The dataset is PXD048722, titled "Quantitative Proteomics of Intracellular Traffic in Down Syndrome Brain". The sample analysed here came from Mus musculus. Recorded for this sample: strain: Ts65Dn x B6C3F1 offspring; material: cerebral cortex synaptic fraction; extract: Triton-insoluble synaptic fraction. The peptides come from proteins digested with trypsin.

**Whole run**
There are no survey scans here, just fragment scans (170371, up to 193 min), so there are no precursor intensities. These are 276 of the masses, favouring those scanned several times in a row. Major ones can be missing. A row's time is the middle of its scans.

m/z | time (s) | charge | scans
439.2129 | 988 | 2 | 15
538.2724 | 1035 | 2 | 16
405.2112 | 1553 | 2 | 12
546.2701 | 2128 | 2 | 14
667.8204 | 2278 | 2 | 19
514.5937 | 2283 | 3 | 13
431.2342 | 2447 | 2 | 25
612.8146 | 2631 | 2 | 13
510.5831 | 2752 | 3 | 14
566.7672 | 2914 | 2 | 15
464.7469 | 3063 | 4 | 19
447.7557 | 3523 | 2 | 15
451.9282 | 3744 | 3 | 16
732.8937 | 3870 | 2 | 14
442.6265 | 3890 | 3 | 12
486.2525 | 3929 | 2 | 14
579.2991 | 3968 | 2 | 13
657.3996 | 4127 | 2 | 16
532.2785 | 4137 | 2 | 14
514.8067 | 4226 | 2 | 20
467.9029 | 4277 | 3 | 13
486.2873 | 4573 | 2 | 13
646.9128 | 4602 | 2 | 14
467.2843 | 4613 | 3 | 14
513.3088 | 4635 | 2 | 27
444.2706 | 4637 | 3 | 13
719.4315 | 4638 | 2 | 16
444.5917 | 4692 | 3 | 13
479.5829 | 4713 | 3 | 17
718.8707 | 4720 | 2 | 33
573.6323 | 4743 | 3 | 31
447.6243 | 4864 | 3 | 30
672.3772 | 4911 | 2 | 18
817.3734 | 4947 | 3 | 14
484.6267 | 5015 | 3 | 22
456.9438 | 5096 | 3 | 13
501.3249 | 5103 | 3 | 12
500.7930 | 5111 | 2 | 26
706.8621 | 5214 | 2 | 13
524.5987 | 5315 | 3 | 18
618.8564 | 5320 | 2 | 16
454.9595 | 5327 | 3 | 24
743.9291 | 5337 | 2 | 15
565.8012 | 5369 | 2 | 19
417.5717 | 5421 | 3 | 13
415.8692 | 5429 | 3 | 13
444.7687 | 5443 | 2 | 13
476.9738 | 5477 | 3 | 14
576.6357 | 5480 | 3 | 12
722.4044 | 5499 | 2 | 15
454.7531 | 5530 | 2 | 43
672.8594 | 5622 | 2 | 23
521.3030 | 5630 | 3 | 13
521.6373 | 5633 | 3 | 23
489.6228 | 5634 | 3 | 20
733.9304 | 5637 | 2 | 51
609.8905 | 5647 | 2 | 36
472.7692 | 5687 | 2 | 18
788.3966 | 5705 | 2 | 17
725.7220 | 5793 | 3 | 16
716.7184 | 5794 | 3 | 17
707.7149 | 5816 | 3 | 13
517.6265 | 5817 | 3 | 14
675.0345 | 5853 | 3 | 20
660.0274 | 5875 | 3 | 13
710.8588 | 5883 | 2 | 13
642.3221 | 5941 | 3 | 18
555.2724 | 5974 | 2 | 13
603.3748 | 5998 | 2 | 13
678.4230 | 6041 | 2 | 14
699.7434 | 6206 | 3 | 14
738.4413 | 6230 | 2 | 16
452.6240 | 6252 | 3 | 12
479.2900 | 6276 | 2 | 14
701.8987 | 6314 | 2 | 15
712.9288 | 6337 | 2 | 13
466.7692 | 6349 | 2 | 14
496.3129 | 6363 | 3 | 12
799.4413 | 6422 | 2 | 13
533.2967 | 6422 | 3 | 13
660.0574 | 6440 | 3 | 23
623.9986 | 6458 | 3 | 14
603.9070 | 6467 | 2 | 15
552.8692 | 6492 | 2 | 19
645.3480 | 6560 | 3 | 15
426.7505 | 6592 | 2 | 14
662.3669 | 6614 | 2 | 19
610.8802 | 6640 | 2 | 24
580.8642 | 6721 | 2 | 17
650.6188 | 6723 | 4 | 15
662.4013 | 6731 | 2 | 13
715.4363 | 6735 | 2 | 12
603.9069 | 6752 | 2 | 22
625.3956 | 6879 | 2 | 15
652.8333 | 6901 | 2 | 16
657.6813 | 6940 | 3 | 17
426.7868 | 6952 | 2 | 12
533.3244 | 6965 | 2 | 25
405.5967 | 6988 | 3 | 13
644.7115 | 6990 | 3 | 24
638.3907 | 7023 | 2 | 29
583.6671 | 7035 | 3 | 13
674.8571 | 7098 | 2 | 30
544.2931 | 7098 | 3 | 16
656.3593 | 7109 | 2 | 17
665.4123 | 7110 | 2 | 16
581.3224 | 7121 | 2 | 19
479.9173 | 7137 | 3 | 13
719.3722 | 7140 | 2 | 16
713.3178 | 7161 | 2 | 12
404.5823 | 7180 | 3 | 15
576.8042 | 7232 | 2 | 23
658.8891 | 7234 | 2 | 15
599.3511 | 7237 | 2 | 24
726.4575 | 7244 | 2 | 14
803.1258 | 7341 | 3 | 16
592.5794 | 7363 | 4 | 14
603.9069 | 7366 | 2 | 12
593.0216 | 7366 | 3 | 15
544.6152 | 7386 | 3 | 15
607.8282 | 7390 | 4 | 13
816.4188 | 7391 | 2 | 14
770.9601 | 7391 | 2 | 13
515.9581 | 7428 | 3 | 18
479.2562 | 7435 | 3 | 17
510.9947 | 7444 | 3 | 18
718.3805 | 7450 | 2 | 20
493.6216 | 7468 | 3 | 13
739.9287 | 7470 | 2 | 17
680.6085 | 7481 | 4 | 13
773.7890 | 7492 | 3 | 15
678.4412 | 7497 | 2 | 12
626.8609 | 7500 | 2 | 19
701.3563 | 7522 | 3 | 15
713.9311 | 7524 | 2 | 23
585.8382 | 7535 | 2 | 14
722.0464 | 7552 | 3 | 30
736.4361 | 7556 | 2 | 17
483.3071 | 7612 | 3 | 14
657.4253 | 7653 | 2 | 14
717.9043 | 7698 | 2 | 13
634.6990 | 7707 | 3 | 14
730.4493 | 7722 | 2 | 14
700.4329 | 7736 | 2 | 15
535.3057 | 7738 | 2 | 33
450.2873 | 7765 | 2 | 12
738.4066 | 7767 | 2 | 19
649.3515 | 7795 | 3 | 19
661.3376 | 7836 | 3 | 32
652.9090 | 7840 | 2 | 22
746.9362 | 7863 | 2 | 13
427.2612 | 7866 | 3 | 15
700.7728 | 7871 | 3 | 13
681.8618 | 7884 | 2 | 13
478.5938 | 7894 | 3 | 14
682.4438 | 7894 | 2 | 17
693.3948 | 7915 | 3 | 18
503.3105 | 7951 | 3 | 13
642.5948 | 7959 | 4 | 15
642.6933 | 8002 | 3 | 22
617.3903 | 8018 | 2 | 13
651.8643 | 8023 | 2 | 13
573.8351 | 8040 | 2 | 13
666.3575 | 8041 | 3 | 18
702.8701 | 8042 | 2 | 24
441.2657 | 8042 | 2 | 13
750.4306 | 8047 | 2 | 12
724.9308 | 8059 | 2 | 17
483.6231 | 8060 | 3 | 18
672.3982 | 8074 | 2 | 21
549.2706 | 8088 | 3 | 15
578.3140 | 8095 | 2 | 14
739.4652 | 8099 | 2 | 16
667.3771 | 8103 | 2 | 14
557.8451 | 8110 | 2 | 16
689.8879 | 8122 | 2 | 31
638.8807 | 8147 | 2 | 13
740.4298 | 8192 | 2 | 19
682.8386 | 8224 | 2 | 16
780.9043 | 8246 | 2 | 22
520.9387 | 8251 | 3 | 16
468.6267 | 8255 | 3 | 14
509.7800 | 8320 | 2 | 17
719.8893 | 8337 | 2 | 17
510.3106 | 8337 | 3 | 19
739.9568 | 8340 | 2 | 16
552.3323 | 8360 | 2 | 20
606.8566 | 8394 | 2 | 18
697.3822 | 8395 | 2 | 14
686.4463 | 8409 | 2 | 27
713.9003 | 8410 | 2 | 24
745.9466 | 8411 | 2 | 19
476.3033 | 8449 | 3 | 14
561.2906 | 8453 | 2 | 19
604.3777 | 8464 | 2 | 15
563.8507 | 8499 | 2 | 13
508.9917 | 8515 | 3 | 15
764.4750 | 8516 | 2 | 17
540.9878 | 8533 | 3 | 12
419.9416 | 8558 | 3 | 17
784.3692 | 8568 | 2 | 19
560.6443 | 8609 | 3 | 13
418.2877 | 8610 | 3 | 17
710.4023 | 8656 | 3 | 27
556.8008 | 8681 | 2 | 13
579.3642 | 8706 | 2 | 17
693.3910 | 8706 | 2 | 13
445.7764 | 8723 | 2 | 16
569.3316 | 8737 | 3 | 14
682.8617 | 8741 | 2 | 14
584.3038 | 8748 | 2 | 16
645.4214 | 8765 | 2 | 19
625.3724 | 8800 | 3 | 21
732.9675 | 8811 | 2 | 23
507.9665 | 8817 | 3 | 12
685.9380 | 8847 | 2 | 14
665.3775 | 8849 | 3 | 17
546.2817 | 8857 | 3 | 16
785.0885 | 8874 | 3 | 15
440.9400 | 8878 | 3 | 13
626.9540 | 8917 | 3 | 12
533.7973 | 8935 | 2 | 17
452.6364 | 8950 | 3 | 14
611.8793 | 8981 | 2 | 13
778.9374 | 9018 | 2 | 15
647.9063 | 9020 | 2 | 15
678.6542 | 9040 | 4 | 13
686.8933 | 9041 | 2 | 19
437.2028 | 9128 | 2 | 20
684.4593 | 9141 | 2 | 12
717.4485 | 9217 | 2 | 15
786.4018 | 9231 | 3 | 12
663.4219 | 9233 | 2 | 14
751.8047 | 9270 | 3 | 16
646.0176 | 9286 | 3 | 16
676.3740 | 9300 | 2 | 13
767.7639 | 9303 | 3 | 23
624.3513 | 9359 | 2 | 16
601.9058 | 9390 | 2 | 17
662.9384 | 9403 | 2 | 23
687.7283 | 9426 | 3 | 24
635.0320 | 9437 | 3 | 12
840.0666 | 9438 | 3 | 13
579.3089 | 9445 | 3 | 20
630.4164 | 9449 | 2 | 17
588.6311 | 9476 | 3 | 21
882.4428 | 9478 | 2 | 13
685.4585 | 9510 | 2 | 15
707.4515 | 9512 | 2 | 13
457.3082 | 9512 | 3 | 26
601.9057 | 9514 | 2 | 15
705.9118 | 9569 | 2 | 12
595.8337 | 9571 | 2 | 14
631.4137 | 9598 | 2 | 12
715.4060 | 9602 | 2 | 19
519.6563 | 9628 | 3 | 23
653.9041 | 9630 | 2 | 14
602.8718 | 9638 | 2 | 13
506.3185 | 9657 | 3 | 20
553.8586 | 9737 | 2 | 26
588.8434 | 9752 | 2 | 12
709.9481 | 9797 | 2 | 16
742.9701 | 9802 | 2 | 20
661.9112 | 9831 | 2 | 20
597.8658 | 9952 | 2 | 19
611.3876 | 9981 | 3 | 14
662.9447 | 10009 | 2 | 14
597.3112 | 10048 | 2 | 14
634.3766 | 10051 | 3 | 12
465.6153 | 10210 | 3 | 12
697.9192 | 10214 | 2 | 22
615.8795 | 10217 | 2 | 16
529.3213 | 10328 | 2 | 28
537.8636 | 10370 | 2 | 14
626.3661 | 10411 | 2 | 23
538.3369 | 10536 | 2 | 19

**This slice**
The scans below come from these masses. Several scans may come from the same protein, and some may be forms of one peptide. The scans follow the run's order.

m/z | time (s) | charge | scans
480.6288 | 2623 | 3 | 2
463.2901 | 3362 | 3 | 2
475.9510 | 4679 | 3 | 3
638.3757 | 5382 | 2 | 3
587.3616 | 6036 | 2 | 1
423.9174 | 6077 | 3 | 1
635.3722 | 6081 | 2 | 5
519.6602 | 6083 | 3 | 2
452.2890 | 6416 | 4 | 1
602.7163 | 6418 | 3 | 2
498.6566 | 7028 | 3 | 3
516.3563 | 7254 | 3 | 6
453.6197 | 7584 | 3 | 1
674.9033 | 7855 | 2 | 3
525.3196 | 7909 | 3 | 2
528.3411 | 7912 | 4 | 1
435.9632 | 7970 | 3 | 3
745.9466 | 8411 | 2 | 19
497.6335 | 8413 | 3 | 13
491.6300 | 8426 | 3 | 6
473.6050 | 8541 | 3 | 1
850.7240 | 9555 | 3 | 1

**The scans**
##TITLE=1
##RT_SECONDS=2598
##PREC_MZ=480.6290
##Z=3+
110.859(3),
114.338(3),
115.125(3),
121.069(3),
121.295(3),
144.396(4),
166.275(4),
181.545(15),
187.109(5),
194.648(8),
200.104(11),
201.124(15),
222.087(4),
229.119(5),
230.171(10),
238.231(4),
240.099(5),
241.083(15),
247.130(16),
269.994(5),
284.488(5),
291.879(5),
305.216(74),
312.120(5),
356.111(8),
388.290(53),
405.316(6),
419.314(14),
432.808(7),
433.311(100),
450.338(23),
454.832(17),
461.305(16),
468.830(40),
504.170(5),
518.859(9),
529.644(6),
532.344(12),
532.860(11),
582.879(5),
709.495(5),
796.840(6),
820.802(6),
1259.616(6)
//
Annotated peaks:
ion	m/z
y2 +DL	247.130
b1 +(tmtpro)-K	433.311
b3^2 +K(tmtpro)A	468.830
b4^2 +Q	532.860
y2-18	229.119
a1	405.316
whole tag	305.216
Possible identities:
#1 (tmtpro)-KK(tmtpro)AQEDL (prob. 0.40)
#2 K(tmtpro)K(tmtpro)AQEDL (prob. 0.05)
These differ only in where the modification sits.

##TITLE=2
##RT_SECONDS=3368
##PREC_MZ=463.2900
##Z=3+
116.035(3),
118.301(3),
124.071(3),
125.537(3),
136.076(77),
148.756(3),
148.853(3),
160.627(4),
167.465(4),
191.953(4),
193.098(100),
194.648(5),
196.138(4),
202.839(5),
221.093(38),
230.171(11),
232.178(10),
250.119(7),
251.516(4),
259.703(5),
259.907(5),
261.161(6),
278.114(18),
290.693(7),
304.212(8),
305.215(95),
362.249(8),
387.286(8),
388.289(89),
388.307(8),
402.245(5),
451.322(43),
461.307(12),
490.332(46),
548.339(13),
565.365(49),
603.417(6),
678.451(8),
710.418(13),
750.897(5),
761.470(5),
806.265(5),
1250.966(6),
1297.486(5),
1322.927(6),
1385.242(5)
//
Annotated peaks:
ion	m/z
y1 +K(tmtpro)	451.322
y2 +N	565.365
y3 +I	678.451
b2 +GY	221.093
b3 +G	278.114
b4 +K(tmtpro)	710.418
y2-17	548.339
a2	193.098
a3	250.119
internal-GK(tmtpro)	490.332
internal-GK(tmtpro)I	603.417
imm Y	136.076
whole tag	305.215
Possible identities:
#1 GYGK(tmtpro)INK(tmtpro) (prob. 0.98)

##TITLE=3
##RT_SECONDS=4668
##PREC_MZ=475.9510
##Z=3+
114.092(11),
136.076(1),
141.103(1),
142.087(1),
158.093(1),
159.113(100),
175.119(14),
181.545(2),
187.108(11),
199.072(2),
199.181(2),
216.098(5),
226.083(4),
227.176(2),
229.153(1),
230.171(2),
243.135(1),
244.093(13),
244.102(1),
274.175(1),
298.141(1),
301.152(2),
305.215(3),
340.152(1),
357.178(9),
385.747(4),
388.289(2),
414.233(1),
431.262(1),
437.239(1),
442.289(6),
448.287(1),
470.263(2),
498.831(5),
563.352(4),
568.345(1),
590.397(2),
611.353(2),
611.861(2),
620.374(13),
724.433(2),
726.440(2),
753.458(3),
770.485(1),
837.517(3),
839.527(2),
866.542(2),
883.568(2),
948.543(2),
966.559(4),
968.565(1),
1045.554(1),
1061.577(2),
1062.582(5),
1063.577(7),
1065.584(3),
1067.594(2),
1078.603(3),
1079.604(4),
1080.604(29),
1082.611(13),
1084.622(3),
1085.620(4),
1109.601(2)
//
Annotated peaks:
ion	m/z
y1 +R	175.119
y3 +YK(tmtpro)	770.485
y3^2	385.747
y4 +I	883.568
y4^2	442.289
y5^2 +L	498.831
y6^2 +E	563.352
y7^2 +N	620.374
b2 +SV	187.108
b3 +N	301.152
y1-17	158.093
y2-17	590.397
y3-17	753.458
y4-17	866.542
y7-17^2	611.861
a2	159.113
internal-LI-28	199.181
internal-NE-28	216.098
internal-NE-18	226.083
internal-LI	227.176
internal-EL	243.135
internal-NE	244.093
internal-NEL	357.178
internal-NELI	470.263
imm Y	136.076
whole tag	305.215
Possible identities:
#1 SVNELIYK(tmtpro)R (prob. 0.99)

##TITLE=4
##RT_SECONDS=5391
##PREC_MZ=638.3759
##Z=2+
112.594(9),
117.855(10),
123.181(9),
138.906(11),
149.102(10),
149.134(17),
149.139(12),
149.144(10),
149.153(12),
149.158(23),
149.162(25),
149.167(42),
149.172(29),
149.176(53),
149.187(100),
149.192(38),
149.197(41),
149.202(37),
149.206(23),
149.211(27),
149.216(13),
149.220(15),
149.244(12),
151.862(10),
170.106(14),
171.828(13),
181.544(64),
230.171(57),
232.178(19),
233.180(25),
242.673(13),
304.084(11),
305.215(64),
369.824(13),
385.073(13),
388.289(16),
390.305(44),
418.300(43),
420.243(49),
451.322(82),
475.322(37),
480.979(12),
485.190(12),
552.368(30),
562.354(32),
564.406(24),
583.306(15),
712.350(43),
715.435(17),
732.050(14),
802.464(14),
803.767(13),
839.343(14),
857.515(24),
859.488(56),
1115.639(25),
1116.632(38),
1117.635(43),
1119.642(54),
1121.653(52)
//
Annotated peaks: nothing assigned
Possible identities: no confident match

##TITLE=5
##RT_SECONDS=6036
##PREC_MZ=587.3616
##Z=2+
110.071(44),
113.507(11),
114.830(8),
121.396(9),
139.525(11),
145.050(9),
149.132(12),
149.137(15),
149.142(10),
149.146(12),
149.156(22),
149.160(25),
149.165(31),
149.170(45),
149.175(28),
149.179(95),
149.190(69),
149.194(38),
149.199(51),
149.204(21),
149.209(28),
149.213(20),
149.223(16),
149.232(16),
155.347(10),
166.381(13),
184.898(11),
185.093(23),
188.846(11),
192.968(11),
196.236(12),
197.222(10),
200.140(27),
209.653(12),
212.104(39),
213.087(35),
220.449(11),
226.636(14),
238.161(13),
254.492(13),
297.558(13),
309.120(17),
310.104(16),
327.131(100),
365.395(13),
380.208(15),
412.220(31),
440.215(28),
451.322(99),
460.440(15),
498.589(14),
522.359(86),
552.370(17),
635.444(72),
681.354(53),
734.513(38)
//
Annotated peaks:
ion	m/z
y1 +K(tmtpro)	451.322
y2 +A	522.359
y3 +I	635.444
y4 +V	734.513
b2 +DP	213.087
b3 +N	327.131
b4 +I	440.215
b3-18	309.120
b3-17	310.104
a2	185.093
a4	412.220
Possible identities:
#1 DPNIVIAK(tmtpro) (prob. 0.99)

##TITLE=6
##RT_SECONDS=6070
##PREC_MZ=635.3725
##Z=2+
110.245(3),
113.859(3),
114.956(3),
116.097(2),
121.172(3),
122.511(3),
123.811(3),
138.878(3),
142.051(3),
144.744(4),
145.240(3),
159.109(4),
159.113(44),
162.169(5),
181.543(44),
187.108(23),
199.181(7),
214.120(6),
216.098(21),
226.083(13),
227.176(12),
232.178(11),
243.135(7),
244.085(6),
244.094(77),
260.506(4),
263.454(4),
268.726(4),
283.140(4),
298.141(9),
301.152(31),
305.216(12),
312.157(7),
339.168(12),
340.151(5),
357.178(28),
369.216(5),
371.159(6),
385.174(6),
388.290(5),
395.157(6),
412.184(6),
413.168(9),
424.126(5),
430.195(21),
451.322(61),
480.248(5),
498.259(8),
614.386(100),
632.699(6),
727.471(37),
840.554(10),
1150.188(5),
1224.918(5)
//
Compared with scan 3, this peptide measures about 156.10 Da lighter. The peaks in common include that scan's b2 and b3. Moved by the same mass: that scan's y3 to 614.386 (y2 here), y4 to 727.471 (y3 here).
Annotated peaks:
ion	m/z
y1 +K(tmtpro)	451.322
y2 +Y	614.386
y3 +I	727.471
y4 +L	840.554
b2 +SV	187.108
b3 +N	301.152
b4 +E	430.195
b3-18	283.140
b4-18	412.184
b4-17	413.168
a2	159.113
internal-LI-28	199.181
internal-VN	214.120
internal-NE-28	216.098
internal-NE-18	226.083
internal-LI	227.176
internal-EL	243.135
internal-NE	244.094
internal-NEL-18	339.168
internal-NEL	357.178
whole tag	305.216
Possible identities:
#1 SVNELIYK(tmtpro) (prob. 0.99)

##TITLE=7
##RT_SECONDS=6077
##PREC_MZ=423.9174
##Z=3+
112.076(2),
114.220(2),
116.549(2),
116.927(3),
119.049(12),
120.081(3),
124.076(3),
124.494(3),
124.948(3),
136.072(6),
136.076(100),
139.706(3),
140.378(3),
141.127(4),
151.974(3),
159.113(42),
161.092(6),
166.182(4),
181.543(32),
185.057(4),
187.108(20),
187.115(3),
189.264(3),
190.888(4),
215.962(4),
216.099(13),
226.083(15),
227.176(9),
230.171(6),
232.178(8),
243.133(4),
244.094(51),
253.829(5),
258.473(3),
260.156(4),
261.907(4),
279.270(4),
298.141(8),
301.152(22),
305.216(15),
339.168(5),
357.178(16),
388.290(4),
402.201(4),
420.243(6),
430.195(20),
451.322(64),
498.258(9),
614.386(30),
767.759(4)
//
The same neutral mass as scan 6, at another charge and at about the same time. Shared peaks include scan 6's b2, b3, b4, y1 and y2.
Annotated peaks:
ion	m/z
y1 +K(tmtpro)	451.322
y2 +Y	614.386
b2 +SV	187.108
b3 +N	301.152
b4 +E	430.195
a2	159.113
a4	402.201
internal-NE-28	216.099
internal-NE-18	226.083
internal-LI	227.176
internal-EL	243.133
internal-NE	244.094
internal-NEL-18	339.168
internal-NEL	357.178
imm Y	136.076
whole tag	305.216
Possible identities:
#1 SVNELIYK(tmtpro) (prob. 0.98)

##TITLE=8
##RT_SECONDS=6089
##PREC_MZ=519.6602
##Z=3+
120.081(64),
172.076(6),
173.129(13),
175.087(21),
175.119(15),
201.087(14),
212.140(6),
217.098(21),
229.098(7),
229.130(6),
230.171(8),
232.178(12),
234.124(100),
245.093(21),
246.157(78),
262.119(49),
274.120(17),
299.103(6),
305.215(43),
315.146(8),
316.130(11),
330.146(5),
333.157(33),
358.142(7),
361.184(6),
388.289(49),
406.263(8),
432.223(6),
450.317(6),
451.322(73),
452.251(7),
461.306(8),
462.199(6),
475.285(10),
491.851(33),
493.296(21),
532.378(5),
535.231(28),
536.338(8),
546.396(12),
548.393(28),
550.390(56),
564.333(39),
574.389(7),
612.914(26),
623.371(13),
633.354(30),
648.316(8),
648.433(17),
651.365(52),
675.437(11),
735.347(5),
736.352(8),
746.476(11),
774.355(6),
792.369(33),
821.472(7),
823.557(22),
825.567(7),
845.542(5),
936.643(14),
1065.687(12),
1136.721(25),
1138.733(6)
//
Annotated peaks:
ion	m/z
y1 +K(tmtpro)	451.322
y2 +V	550.390
y3^2 +K(tmtpro)	491.851
y4^2 +L	548.393
y5^2 +E	612.914
y6^2 +A	648.433
b2 +NF	262.119
b3 +A	333.157
b4 +E	462.199
y2-18	532.378
b2-17	245.093
b3-18	315.146
b3-17	316.130
a2	234.124
internal-AE	201.087
internal-LK(tmtpro)	546.396
internal-ELK(tmtpro)	675.437
internal-AELK(tmtpro)	746.476
imm F	120.081
whole tag	305.215
Possible identities:
#1 NFAELK(tmtpro)VK(tmtpro) (prob. 0.99)

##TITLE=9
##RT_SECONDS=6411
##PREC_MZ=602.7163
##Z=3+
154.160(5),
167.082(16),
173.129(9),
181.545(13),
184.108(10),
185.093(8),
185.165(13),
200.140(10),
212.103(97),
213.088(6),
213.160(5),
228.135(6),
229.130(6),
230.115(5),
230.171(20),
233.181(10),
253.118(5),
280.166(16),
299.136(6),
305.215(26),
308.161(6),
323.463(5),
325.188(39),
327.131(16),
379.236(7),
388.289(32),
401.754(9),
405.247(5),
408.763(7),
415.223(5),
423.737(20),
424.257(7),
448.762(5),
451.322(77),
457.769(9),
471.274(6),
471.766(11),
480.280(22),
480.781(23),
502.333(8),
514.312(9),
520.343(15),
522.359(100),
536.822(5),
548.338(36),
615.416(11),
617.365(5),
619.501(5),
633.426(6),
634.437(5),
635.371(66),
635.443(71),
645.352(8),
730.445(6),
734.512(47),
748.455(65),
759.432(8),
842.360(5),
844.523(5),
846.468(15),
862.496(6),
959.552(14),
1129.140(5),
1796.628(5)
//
Compared with scan 5, the neutral mass is about 632.42 Da heavier. The peaks in common include scan 5's y1, y2, y3 and y4. Shifted by that mass: that scan's b3 to 959.552 (b6 here).
Annotated peaks:
ion	m/z
y1 +K(tmtpro)	451.322
y2 +A	522.359
y3 +I	635.443
y4 +V	734.512
b3 +LSK(tmtpro)	633.426
b4 +D	748.455
b6 +PN	959.552
b6^2	480.280
b7^2 +I	536.822
b3-18	615.416
b4-18	730.445
b6-18^2	471.274
b6-17^2	471.766
a2	173.129
internal-PNI	325.188
internal-DPN	327.131
internal-PNIV	424.257
internal-SK(tmtpro)D	635.371
internal-K(tmtpro)DPN	759.432
whole tag	305.215
b6^2 iso1	480.781
Possible identities:
#1 LSK(tmtpro)DPNIVIAK(tmtpro) (prob. 0.99)

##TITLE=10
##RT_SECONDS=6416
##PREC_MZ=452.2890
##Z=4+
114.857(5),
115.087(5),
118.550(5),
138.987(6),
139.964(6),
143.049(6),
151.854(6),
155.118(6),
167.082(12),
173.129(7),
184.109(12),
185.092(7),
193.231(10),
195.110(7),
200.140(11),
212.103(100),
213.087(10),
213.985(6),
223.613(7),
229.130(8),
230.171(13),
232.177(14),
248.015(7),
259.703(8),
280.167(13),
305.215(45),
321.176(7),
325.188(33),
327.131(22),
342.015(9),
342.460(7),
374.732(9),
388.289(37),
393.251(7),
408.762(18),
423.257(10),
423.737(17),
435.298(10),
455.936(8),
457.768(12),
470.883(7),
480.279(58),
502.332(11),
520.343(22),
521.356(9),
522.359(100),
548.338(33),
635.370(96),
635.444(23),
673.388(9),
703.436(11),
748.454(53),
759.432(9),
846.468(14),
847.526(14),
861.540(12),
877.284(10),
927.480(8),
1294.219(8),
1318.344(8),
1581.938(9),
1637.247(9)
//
Same neutral mass as scan 9, at another charge and at about the same time. Shared peaks include that scan's b4, b6^2, y2 and y3.
Annotated peaks:
ion	m/z
y2 +AK(tmtpro)	522.359
y3 +I	635.444
b4	748.454
b4^2	374.732
b5^2 +P	423.257
b6^2 +N	480.279
a2	173.129
internal-PNI	325.188
internal-DPN	327.131
internal-SK(tmtpro)D	635.370
internal-K(tmtpro)DPN	759.432
whole tag	305.215
Possible identities:
#1 LSK(tmtpro)DPNIVIAK(tmtpro) (prob. 0.99)

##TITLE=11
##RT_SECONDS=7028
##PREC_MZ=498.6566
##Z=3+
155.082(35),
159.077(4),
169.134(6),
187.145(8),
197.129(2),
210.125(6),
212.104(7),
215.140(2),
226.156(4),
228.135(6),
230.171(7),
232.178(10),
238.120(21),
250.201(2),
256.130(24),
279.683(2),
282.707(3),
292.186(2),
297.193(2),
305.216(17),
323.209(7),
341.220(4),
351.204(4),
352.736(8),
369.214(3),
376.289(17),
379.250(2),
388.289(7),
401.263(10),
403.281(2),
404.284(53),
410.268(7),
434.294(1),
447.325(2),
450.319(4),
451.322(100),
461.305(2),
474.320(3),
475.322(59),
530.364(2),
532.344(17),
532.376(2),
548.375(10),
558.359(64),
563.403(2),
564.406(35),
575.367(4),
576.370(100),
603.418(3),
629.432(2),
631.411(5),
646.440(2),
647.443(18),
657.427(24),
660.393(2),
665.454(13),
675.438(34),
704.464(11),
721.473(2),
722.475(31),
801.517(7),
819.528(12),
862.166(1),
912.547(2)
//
Annotated peaks:
ion	m/z
y1 +K(tmtpro)	451.322
y2 +L	564.406
y2^2	282.707
y3 +T	665.454
y4 +G	722.475
y5 +P	819.528
y5^2	410.268
b1 +(tmtpro)-V	404.284
b2 +A	475.322
b3 +T	576.370
b4 +V	675.438
y1-17	434.294
y3-18	647.443
y4-18	704.464
y4-18^2	352.736
y5-18	801.517
y5-18^2	401.263
b3-18	558.359
b4-18	657.427
b7-18	912.547
a1	376.289
a2	447.325
a3	548.375
internal-PG	155.082
internal-GT	159.077
internal-VP-28	169.134
internal-TL-28	187.145
internal-VP	197.129
internal-TL	215.140
internal-PGT-18	238.120
internal-PGT	256.130
internal-ATVP	369.214
whole tag	305.216
Possible identities:
#1 (tmtpro)-VATVPGTLK(tmtpro) (prob. 0.99)

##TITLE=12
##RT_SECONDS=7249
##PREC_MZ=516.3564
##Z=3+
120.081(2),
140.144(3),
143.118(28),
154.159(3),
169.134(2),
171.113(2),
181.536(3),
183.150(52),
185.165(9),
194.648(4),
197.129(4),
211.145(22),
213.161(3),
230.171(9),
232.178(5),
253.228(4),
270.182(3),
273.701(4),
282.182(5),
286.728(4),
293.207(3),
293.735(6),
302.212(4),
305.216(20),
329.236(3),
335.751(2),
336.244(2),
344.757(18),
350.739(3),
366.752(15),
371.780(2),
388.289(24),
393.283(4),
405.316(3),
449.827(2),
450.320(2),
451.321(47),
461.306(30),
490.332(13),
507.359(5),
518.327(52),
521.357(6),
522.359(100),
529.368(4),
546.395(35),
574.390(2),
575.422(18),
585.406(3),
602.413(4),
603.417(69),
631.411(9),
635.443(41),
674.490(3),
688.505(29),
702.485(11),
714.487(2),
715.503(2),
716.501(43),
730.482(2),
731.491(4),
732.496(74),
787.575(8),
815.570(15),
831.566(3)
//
Annotated peaks:
ion	m/z
y1 +K(tmtpro)	451.321
y2 +A	522.359
y3 +L	635.443
y4 +P	732.496
y4^2	366.752
y5 +V	831.566
b2 +LK(tmtpro)	546.395
b2^2	273.701
b3 +G	603.417
b3^2	302.212
b4 +I	716.501
b5 +V	815.570
y4-18	714.487
b2-17	529.368
b3-18	585.406
b3-18^2	293.207
a3	575.422
a4	688.505
a5	787.575
internal-GI-28	143.118
internal-VP-28	169.134
internal-GI	171.113
internal-PL-28	183.150
internal-IV-28	185.165
internal-VP	197.129
internal-PL	211.145
internal-IV	213.161
internal-GIV	270.182
internal-PLA	282.182
internal-K(tmtpro)G	490.332
internal-K(tmtpro)GIV	702.485
whole tag	305.216
Possible identities:
#1 LK(tmtpro)GIVPLAK(tmtpro) (prob. 0.99)

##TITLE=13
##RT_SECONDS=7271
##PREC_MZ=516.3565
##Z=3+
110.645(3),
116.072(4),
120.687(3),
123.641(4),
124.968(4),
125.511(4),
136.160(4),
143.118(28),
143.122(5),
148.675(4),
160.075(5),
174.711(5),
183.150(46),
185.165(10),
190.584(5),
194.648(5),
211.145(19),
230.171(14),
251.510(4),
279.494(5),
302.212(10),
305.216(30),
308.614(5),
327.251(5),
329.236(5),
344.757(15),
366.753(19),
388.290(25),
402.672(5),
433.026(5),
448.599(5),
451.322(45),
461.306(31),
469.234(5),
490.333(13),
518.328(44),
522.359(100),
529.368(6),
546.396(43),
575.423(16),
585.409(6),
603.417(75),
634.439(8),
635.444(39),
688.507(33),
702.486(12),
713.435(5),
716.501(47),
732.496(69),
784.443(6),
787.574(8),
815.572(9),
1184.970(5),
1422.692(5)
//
The same precursor as scan 12 and at about the same time. The peaks in common include scan 12's b3^2, b4, b5, y1, y2, y3, y4 and y4^2.
Annotated peaks:
ion	m/z
y1 +K(tmtpro)	451.322
y2 +A	522.359
y3 +L	635.444
y4 +P	732.496
y4^2	366.753
b2 +LK(tmtpro)	546.396
b3 +G	603.417
b3^2	302.212
b4 +I	716.501
b5 +V	815.572
b2-17	529.368
b3-18	585.409
a3	575.423
a4	688.507
a5	787.574
internal-PL-28	183.150
internal-PL	211.145
internal-K(tmtpro)G	490.333
internal-K(tmtpro)GIV	702.486
whole tag	305.216
Possible identities:
#1 LK(tmtpro)GIVPLAK(tmtpro) (prob. 0.99)

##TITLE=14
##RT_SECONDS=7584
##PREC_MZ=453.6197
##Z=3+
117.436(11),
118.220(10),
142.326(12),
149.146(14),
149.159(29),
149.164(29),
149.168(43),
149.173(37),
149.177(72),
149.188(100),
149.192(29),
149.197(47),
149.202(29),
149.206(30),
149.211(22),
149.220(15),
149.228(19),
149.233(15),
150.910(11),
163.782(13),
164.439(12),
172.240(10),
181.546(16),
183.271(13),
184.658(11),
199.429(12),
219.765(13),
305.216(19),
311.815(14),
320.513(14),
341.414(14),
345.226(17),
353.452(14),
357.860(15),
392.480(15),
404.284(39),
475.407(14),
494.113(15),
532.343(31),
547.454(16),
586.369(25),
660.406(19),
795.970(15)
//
Annotated peaks:
ion	m/z
y3 +LGR	345.226
y5 +QL	586.369
b1 +(tmtpro)-V	404.284
b2 +Q	532.343
b3 +Q	660.406
whole tag	305.216
Possible identities:
#1 (tmtpro)-VQQIQLLGR (prob. 0.90)

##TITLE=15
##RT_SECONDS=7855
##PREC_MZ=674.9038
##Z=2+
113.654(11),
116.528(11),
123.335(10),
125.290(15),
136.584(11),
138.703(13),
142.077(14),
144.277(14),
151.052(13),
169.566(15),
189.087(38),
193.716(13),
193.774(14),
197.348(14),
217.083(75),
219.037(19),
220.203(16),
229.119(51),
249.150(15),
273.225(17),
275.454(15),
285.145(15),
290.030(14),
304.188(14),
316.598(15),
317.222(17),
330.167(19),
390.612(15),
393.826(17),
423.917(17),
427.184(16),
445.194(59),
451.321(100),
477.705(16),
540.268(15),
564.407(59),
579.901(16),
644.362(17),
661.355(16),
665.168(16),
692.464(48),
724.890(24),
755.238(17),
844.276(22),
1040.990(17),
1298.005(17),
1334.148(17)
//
Annotated peaks:
ion	m/z
y1 +K(tmtpro)	451.321
y2 +I	564.407
y3 +Q	692.464
b2 +SE	217.083
b3 +I	330.167
b4 +D	445.194
b4-18	427.184
b5-18	540.268
a2	189.087
internal-ID	229.119
Possible identities:
#1 SEIDLVQIK(tmtpro) (prob. 0.99)

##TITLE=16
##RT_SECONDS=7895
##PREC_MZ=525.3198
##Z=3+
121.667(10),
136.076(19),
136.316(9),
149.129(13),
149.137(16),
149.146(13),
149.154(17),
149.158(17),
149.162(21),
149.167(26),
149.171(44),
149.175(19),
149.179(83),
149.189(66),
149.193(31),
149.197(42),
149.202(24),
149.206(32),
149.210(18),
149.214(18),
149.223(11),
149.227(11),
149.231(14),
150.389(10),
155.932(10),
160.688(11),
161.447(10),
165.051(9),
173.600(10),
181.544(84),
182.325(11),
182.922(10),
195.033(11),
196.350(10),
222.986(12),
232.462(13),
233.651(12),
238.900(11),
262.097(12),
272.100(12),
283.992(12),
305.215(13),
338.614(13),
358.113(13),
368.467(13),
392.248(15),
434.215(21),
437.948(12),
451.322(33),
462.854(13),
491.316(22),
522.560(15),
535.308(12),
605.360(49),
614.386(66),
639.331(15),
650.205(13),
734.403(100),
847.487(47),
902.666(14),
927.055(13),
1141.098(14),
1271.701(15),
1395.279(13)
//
Relative to scan 6, this peptide measures about 304.21 Da heavier. Recurring here: scan 6's y1 and y2. Moved by the same mass: that scan's b2 to 491.316, b3 to 605.360, b4 to 734.403.
Annotated peaks:
ion	m/z
y1 +K(tmtpro)	451.322
y2 +Y	614.386
b1 +(tmtpro)-S	392.248
b2 +V	491.316
b3 +N	605.360
b4 +E	734.403
b5 +L	847.487
imm Y	136.076
whole tag	305.215
Possible identities:
#1 (tmtpro)-SVNELIYK(tmtpro) (prob. 0.99)

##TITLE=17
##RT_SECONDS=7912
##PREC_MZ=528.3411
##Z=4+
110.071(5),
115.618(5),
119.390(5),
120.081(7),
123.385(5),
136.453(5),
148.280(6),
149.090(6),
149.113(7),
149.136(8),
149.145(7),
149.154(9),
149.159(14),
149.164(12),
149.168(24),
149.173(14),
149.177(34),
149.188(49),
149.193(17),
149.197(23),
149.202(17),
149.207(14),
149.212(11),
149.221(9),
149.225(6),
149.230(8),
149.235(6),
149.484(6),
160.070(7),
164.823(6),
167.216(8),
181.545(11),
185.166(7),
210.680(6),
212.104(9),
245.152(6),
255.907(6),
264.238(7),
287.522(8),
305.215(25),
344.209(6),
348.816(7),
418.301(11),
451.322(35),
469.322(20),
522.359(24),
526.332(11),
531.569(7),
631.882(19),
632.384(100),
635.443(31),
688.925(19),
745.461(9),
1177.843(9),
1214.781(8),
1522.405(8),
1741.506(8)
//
Compared with scan 9, the neutral mass is about 304.21 Da heavier. Shared peaks include that scan's y1, y2 and y3. Shifted by that mass, divided by the ion's charge: scan 9's b6^2 to 632.384, b7^2 to 688.925.
Annotated peaks:
ion	m/z
y1 +K(tmtpro)	451.322
y2 +A	522.359
y3 +I	635.443
b1 +(tmtpro)-L	418.301
b3^2 +SK(tmtpro)	469.322
b6^2 +DPN	632.384
b7^2 +I	688.925
whole tag	305.215
Possible identities:
#1 (tmtpro)-LSK(tmtpro)DPNIVIAK(tmtpro) (prob. 0.99)

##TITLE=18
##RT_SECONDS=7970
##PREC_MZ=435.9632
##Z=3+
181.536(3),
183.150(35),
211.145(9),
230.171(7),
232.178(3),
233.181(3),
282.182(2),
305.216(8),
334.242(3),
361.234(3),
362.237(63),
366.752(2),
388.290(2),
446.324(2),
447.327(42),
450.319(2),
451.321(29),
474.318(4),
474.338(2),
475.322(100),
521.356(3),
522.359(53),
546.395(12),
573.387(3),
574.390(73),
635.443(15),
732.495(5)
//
Compared with scan 12, the neutral mass is about 241.18 Da lighter. The peaks in common include scan 12's y1, y2, y3, y4 and y4^2. Shifted by that mass: that scan's b3 to 362.237 (b1 here), b4 to 475.322 (b2 here), b5 to 574.390 (b3 here).
Annotated peaks:
ion	m/z
y1 +K(tmtpro)	451.321
y2 +A	522.359
y3 +L	635.443
y4 +P	732.495
y4^2	366.752
b1 +(tmtpro)-G	362.237
b2 +I	475.322
b3 +V	574.390
a1	334.242
a2	447.327
a3	546.395
internal-PL-28	183.150
internal-PL	211.145
internal-PLA	282.182
whole tag	305.216
Possible identities:
#1 (tmtpro)-GIVPLAK(tmtpro) (prob. 0.99)

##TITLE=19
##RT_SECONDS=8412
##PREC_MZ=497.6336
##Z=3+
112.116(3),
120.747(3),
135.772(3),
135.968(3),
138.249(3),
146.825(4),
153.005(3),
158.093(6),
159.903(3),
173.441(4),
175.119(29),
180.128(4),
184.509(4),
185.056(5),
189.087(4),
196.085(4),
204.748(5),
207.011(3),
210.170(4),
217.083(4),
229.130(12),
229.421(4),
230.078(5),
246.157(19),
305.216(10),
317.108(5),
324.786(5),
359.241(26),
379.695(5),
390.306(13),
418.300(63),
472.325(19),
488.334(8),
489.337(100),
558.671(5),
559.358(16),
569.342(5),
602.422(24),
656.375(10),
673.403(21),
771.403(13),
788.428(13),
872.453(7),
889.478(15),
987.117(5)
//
Annotated peaks:
ion	m/z
y1 +R	175.119
y2 +A	246.157
y3 +I	359.241
y4 +L	472.325
y5 +S	559.358
y6 +N	673.403
y7 +D	788.428
y8 +T	889.478
b1 +(tmtpro)-I	418.300
b2 +A	489.337
b3 +L	602.422
y1-17	158.093
y2-17	229.130
y6-17	656.375
y7-17	771.403
y8-17	872.453
a1	390.306
internal-TD-28	189.087
internal-TD	217.083
internal-DN	230.078
internal-DNS	317.108
whole tag	305.216
Possible identities:
#1 (tmtpro)-IALTDNSLIAR (prob. 0.99)

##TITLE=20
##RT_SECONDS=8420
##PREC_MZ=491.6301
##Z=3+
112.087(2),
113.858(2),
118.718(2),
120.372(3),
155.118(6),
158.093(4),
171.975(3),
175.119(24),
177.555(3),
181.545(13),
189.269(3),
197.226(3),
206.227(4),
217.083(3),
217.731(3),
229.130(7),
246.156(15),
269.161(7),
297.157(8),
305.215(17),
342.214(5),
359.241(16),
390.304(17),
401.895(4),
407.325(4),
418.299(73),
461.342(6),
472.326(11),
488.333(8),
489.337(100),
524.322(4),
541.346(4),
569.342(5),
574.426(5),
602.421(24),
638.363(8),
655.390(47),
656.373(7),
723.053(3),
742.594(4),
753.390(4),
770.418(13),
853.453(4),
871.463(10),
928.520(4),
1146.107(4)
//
Compared with scan 19, the neutral mass is about 18.01 Da lighter. Recurring here: scan 19's b1, b2, b3, y1, y2, y3 and y4. Moved by the same mass: that scan's y5 to 541.346, y6 to 655.390, y7 to 770.418, y8 to 871.463.
Annotated peaks:
ion	m/z
y1 +R	175.119
y2 +A	246.156
y3 +I	359.241
y4 +L	472.326
y5 +S(-h2o)	541.346
y6 +N	655.390
y7 +D	770.418
y8 +T	871.463
b1 +(tmtpro)-I	418.299
b2 +A	489.337
b3 +L	602.421
y1-17	158.093
y2-17	229.130
y3-17	342.214
y5-17	524.322
y6-17	638.363
y7-17	753.390
y8-18	853.453
a1	390.304
a2	461.342
a3	574.426
internal-TD	217.083
internal-NS(-h2o)L	297.157
imm R-17	112.087
whole tag	305.215
Possible identities:
#1 (tmtpro)-IALTDNS(-h2o)LIAR (prob. 0.90)

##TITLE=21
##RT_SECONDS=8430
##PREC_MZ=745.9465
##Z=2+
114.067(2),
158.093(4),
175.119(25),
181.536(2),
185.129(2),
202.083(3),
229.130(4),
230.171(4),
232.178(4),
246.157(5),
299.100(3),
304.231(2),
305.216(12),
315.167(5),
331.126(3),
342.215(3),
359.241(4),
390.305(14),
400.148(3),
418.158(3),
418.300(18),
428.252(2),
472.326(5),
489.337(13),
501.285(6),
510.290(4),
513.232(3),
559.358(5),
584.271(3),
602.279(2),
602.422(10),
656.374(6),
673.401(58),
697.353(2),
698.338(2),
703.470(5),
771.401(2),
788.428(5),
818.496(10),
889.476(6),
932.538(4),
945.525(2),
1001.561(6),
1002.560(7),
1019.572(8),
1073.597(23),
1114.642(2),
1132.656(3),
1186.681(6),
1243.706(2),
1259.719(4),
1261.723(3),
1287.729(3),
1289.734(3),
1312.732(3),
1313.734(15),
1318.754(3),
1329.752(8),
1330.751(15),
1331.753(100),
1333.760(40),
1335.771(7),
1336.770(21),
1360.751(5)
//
The same neutral mass as scan 19, at another charge and at about the same time. Recurring here: scan 19's y1, y2, y3, y4, y5, y6, y7 and y8.
Annotated peaks:
ion	m/z
y1 +R	175.119
y2 +A	246.157
y3 +I	359.241
y4 +L	472.326
y5 +S	559.358
y6 +N	673.401
y7 +D	788.428
y8 +T	889.476
y9 +L	1002.560
y10 +A	1073.597
b1 +(tmtpro)-I	418.300
b2 +A	489.337
b3 +L	602.422
b4 +T	703.470
b5 +D	818.496
b6 +N	932.538
b7 +S	1019.572
b8 +L	1132.656
y1-17	158.093
y2-17	229.130
y3-17	342.215
y6-17	656.374
y7-17	771.401
b7-18	1001.561
b8-18	1114.642
a1	390.305
internal-AL	185.129
internal-NS	202.083
internal-NSL	315.167
internal-TDN	331.126
internal-TDNS	418.158
internal-NSLI	428.252
whole tag	305.216
Possible identities:
#1 (tmtpro)-IALTDNSLIAR (prob. 0.99)

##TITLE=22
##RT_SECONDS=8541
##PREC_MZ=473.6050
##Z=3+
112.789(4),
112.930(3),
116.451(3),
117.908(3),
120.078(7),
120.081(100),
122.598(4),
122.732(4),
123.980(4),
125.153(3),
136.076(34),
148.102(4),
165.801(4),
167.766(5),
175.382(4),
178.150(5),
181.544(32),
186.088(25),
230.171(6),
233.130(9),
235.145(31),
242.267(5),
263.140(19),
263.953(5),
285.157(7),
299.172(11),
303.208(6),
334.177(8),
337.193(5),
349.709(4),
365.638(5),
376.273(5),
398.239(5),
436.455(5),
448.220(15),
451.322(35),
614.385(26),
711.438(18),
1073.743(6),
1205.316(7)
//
Annotated peaks:
ion	m/z
y1 +K(tmtpro)	451.322
y2 +Y	614.385
y3 +P	711.438
b2 +YV	263.140
b3 +A	334.177
b4 +N	448.220
a2	235.145
internal-AN	186.088
internal-VAN	285.157
internal-ANL	299.172
internal-VANL	398.239
imm F	120.081
imm Y	136.076
Possible identities:
#1 YVANLFPYK(tmtpro) (prob. 0.99)

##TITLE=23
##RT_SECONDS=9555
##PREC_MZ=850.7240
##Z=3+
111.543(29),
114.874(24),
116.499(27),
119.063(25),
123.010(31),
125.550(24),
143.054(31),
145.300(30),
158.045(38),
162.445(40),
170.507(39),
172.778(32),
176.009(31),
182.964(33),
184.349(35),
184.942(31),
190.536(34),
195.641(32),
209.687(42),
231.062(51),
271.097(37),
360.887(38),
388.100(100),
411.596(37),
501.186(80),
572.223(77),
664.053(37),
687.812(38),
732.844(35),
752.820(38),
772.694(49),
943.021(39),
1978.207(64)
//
Annotated peaks: nothing assigned
Possible identities: none found

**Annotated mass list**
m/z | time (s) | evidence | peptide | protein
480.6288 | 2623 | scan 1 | (tmtpro)-KK(tmtpro)AQEDL (only a guess) | Pdia3, if the peptide is right
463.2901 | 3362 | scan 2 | GYGK(tmtpro)INK(tmtpro) | Rpl7
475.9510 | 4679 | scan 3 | SVNELIYK(tmtpro)R | Rpl7
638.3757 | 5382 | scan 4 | unknown | -
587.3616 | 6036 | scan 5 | DPNIVIAK(tmtpro) | Pdia3
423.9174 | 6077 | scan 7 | SVNELIYK(tmtpro) | Rpl7
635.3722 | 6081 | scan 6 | SVNELIYK(tmtpro) | Rpl7
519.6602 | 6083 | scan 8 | NFAELK(tmtpro)VK(tmtpro) | Rpl7
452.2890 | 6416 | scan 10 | LSK(tmtpro)DPNIVIAK(tmtpro) | Pdia3
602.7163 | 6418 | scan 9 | LSK(tmtpro)DPNIVIAK(tmtpro) | Pdia3
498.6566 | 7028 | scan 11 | (tmtpro)-VATVPGTLK(tmtpro) | Rpl7
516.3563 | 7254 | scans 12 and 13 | LK(tmtpro)GIVPLAK(tmtpro) | Pdia3
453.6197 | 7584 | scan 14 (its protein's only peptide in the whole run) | (tmtpro)-VQQIQLLGR | Gopc (rests on one peptide)
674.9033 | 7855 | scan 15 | SEIDLVQIK(tmtpro) | Anxa7
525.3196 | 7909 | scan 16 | (tmtpro)-SVNELIYK(tmtpro) | Rpl7
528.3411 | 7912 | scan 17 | (tmtpro)-LSK(tmtpro)DPNIVIAK(tmtpro) | Pdia3
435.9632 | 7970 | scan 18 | (tmtpro)-GIVPLAK(tmtpro) | Pdia3
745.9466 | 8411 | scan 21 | (tmtpro)-IALTDNSLIAR | Rpl7
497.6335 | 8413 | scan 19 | (tmtpro)-IALTDNSLIAR | Rpl7
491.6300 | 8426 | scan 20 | (tmtpro)-IALTDNS(-h2o)LIAR | Rpl7
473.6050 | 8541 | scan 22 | YVANLFPYK(tmtpro) | Ppa1
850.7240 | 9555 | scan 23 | unknown | -

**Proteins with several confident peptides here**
- Scans 2, 3, 6, 7, 8, 11, 16, 19, 20 and 21: 6 peptides of Large ribosomal subunit protein uL30 (Rpl7, P14148). These scans cover residues 11-19, 46-53, 171-186 and 189-199 of its 270 residues.
- Scans 5, 9, 10, 12, 13, 17 and 18: 4 peptides of Protein disulfide-isomerase A3 (Pdia3, P27773). These scans cover residues 74-82 and 423-433 of its 505 residues. Scan 1 may belong here too.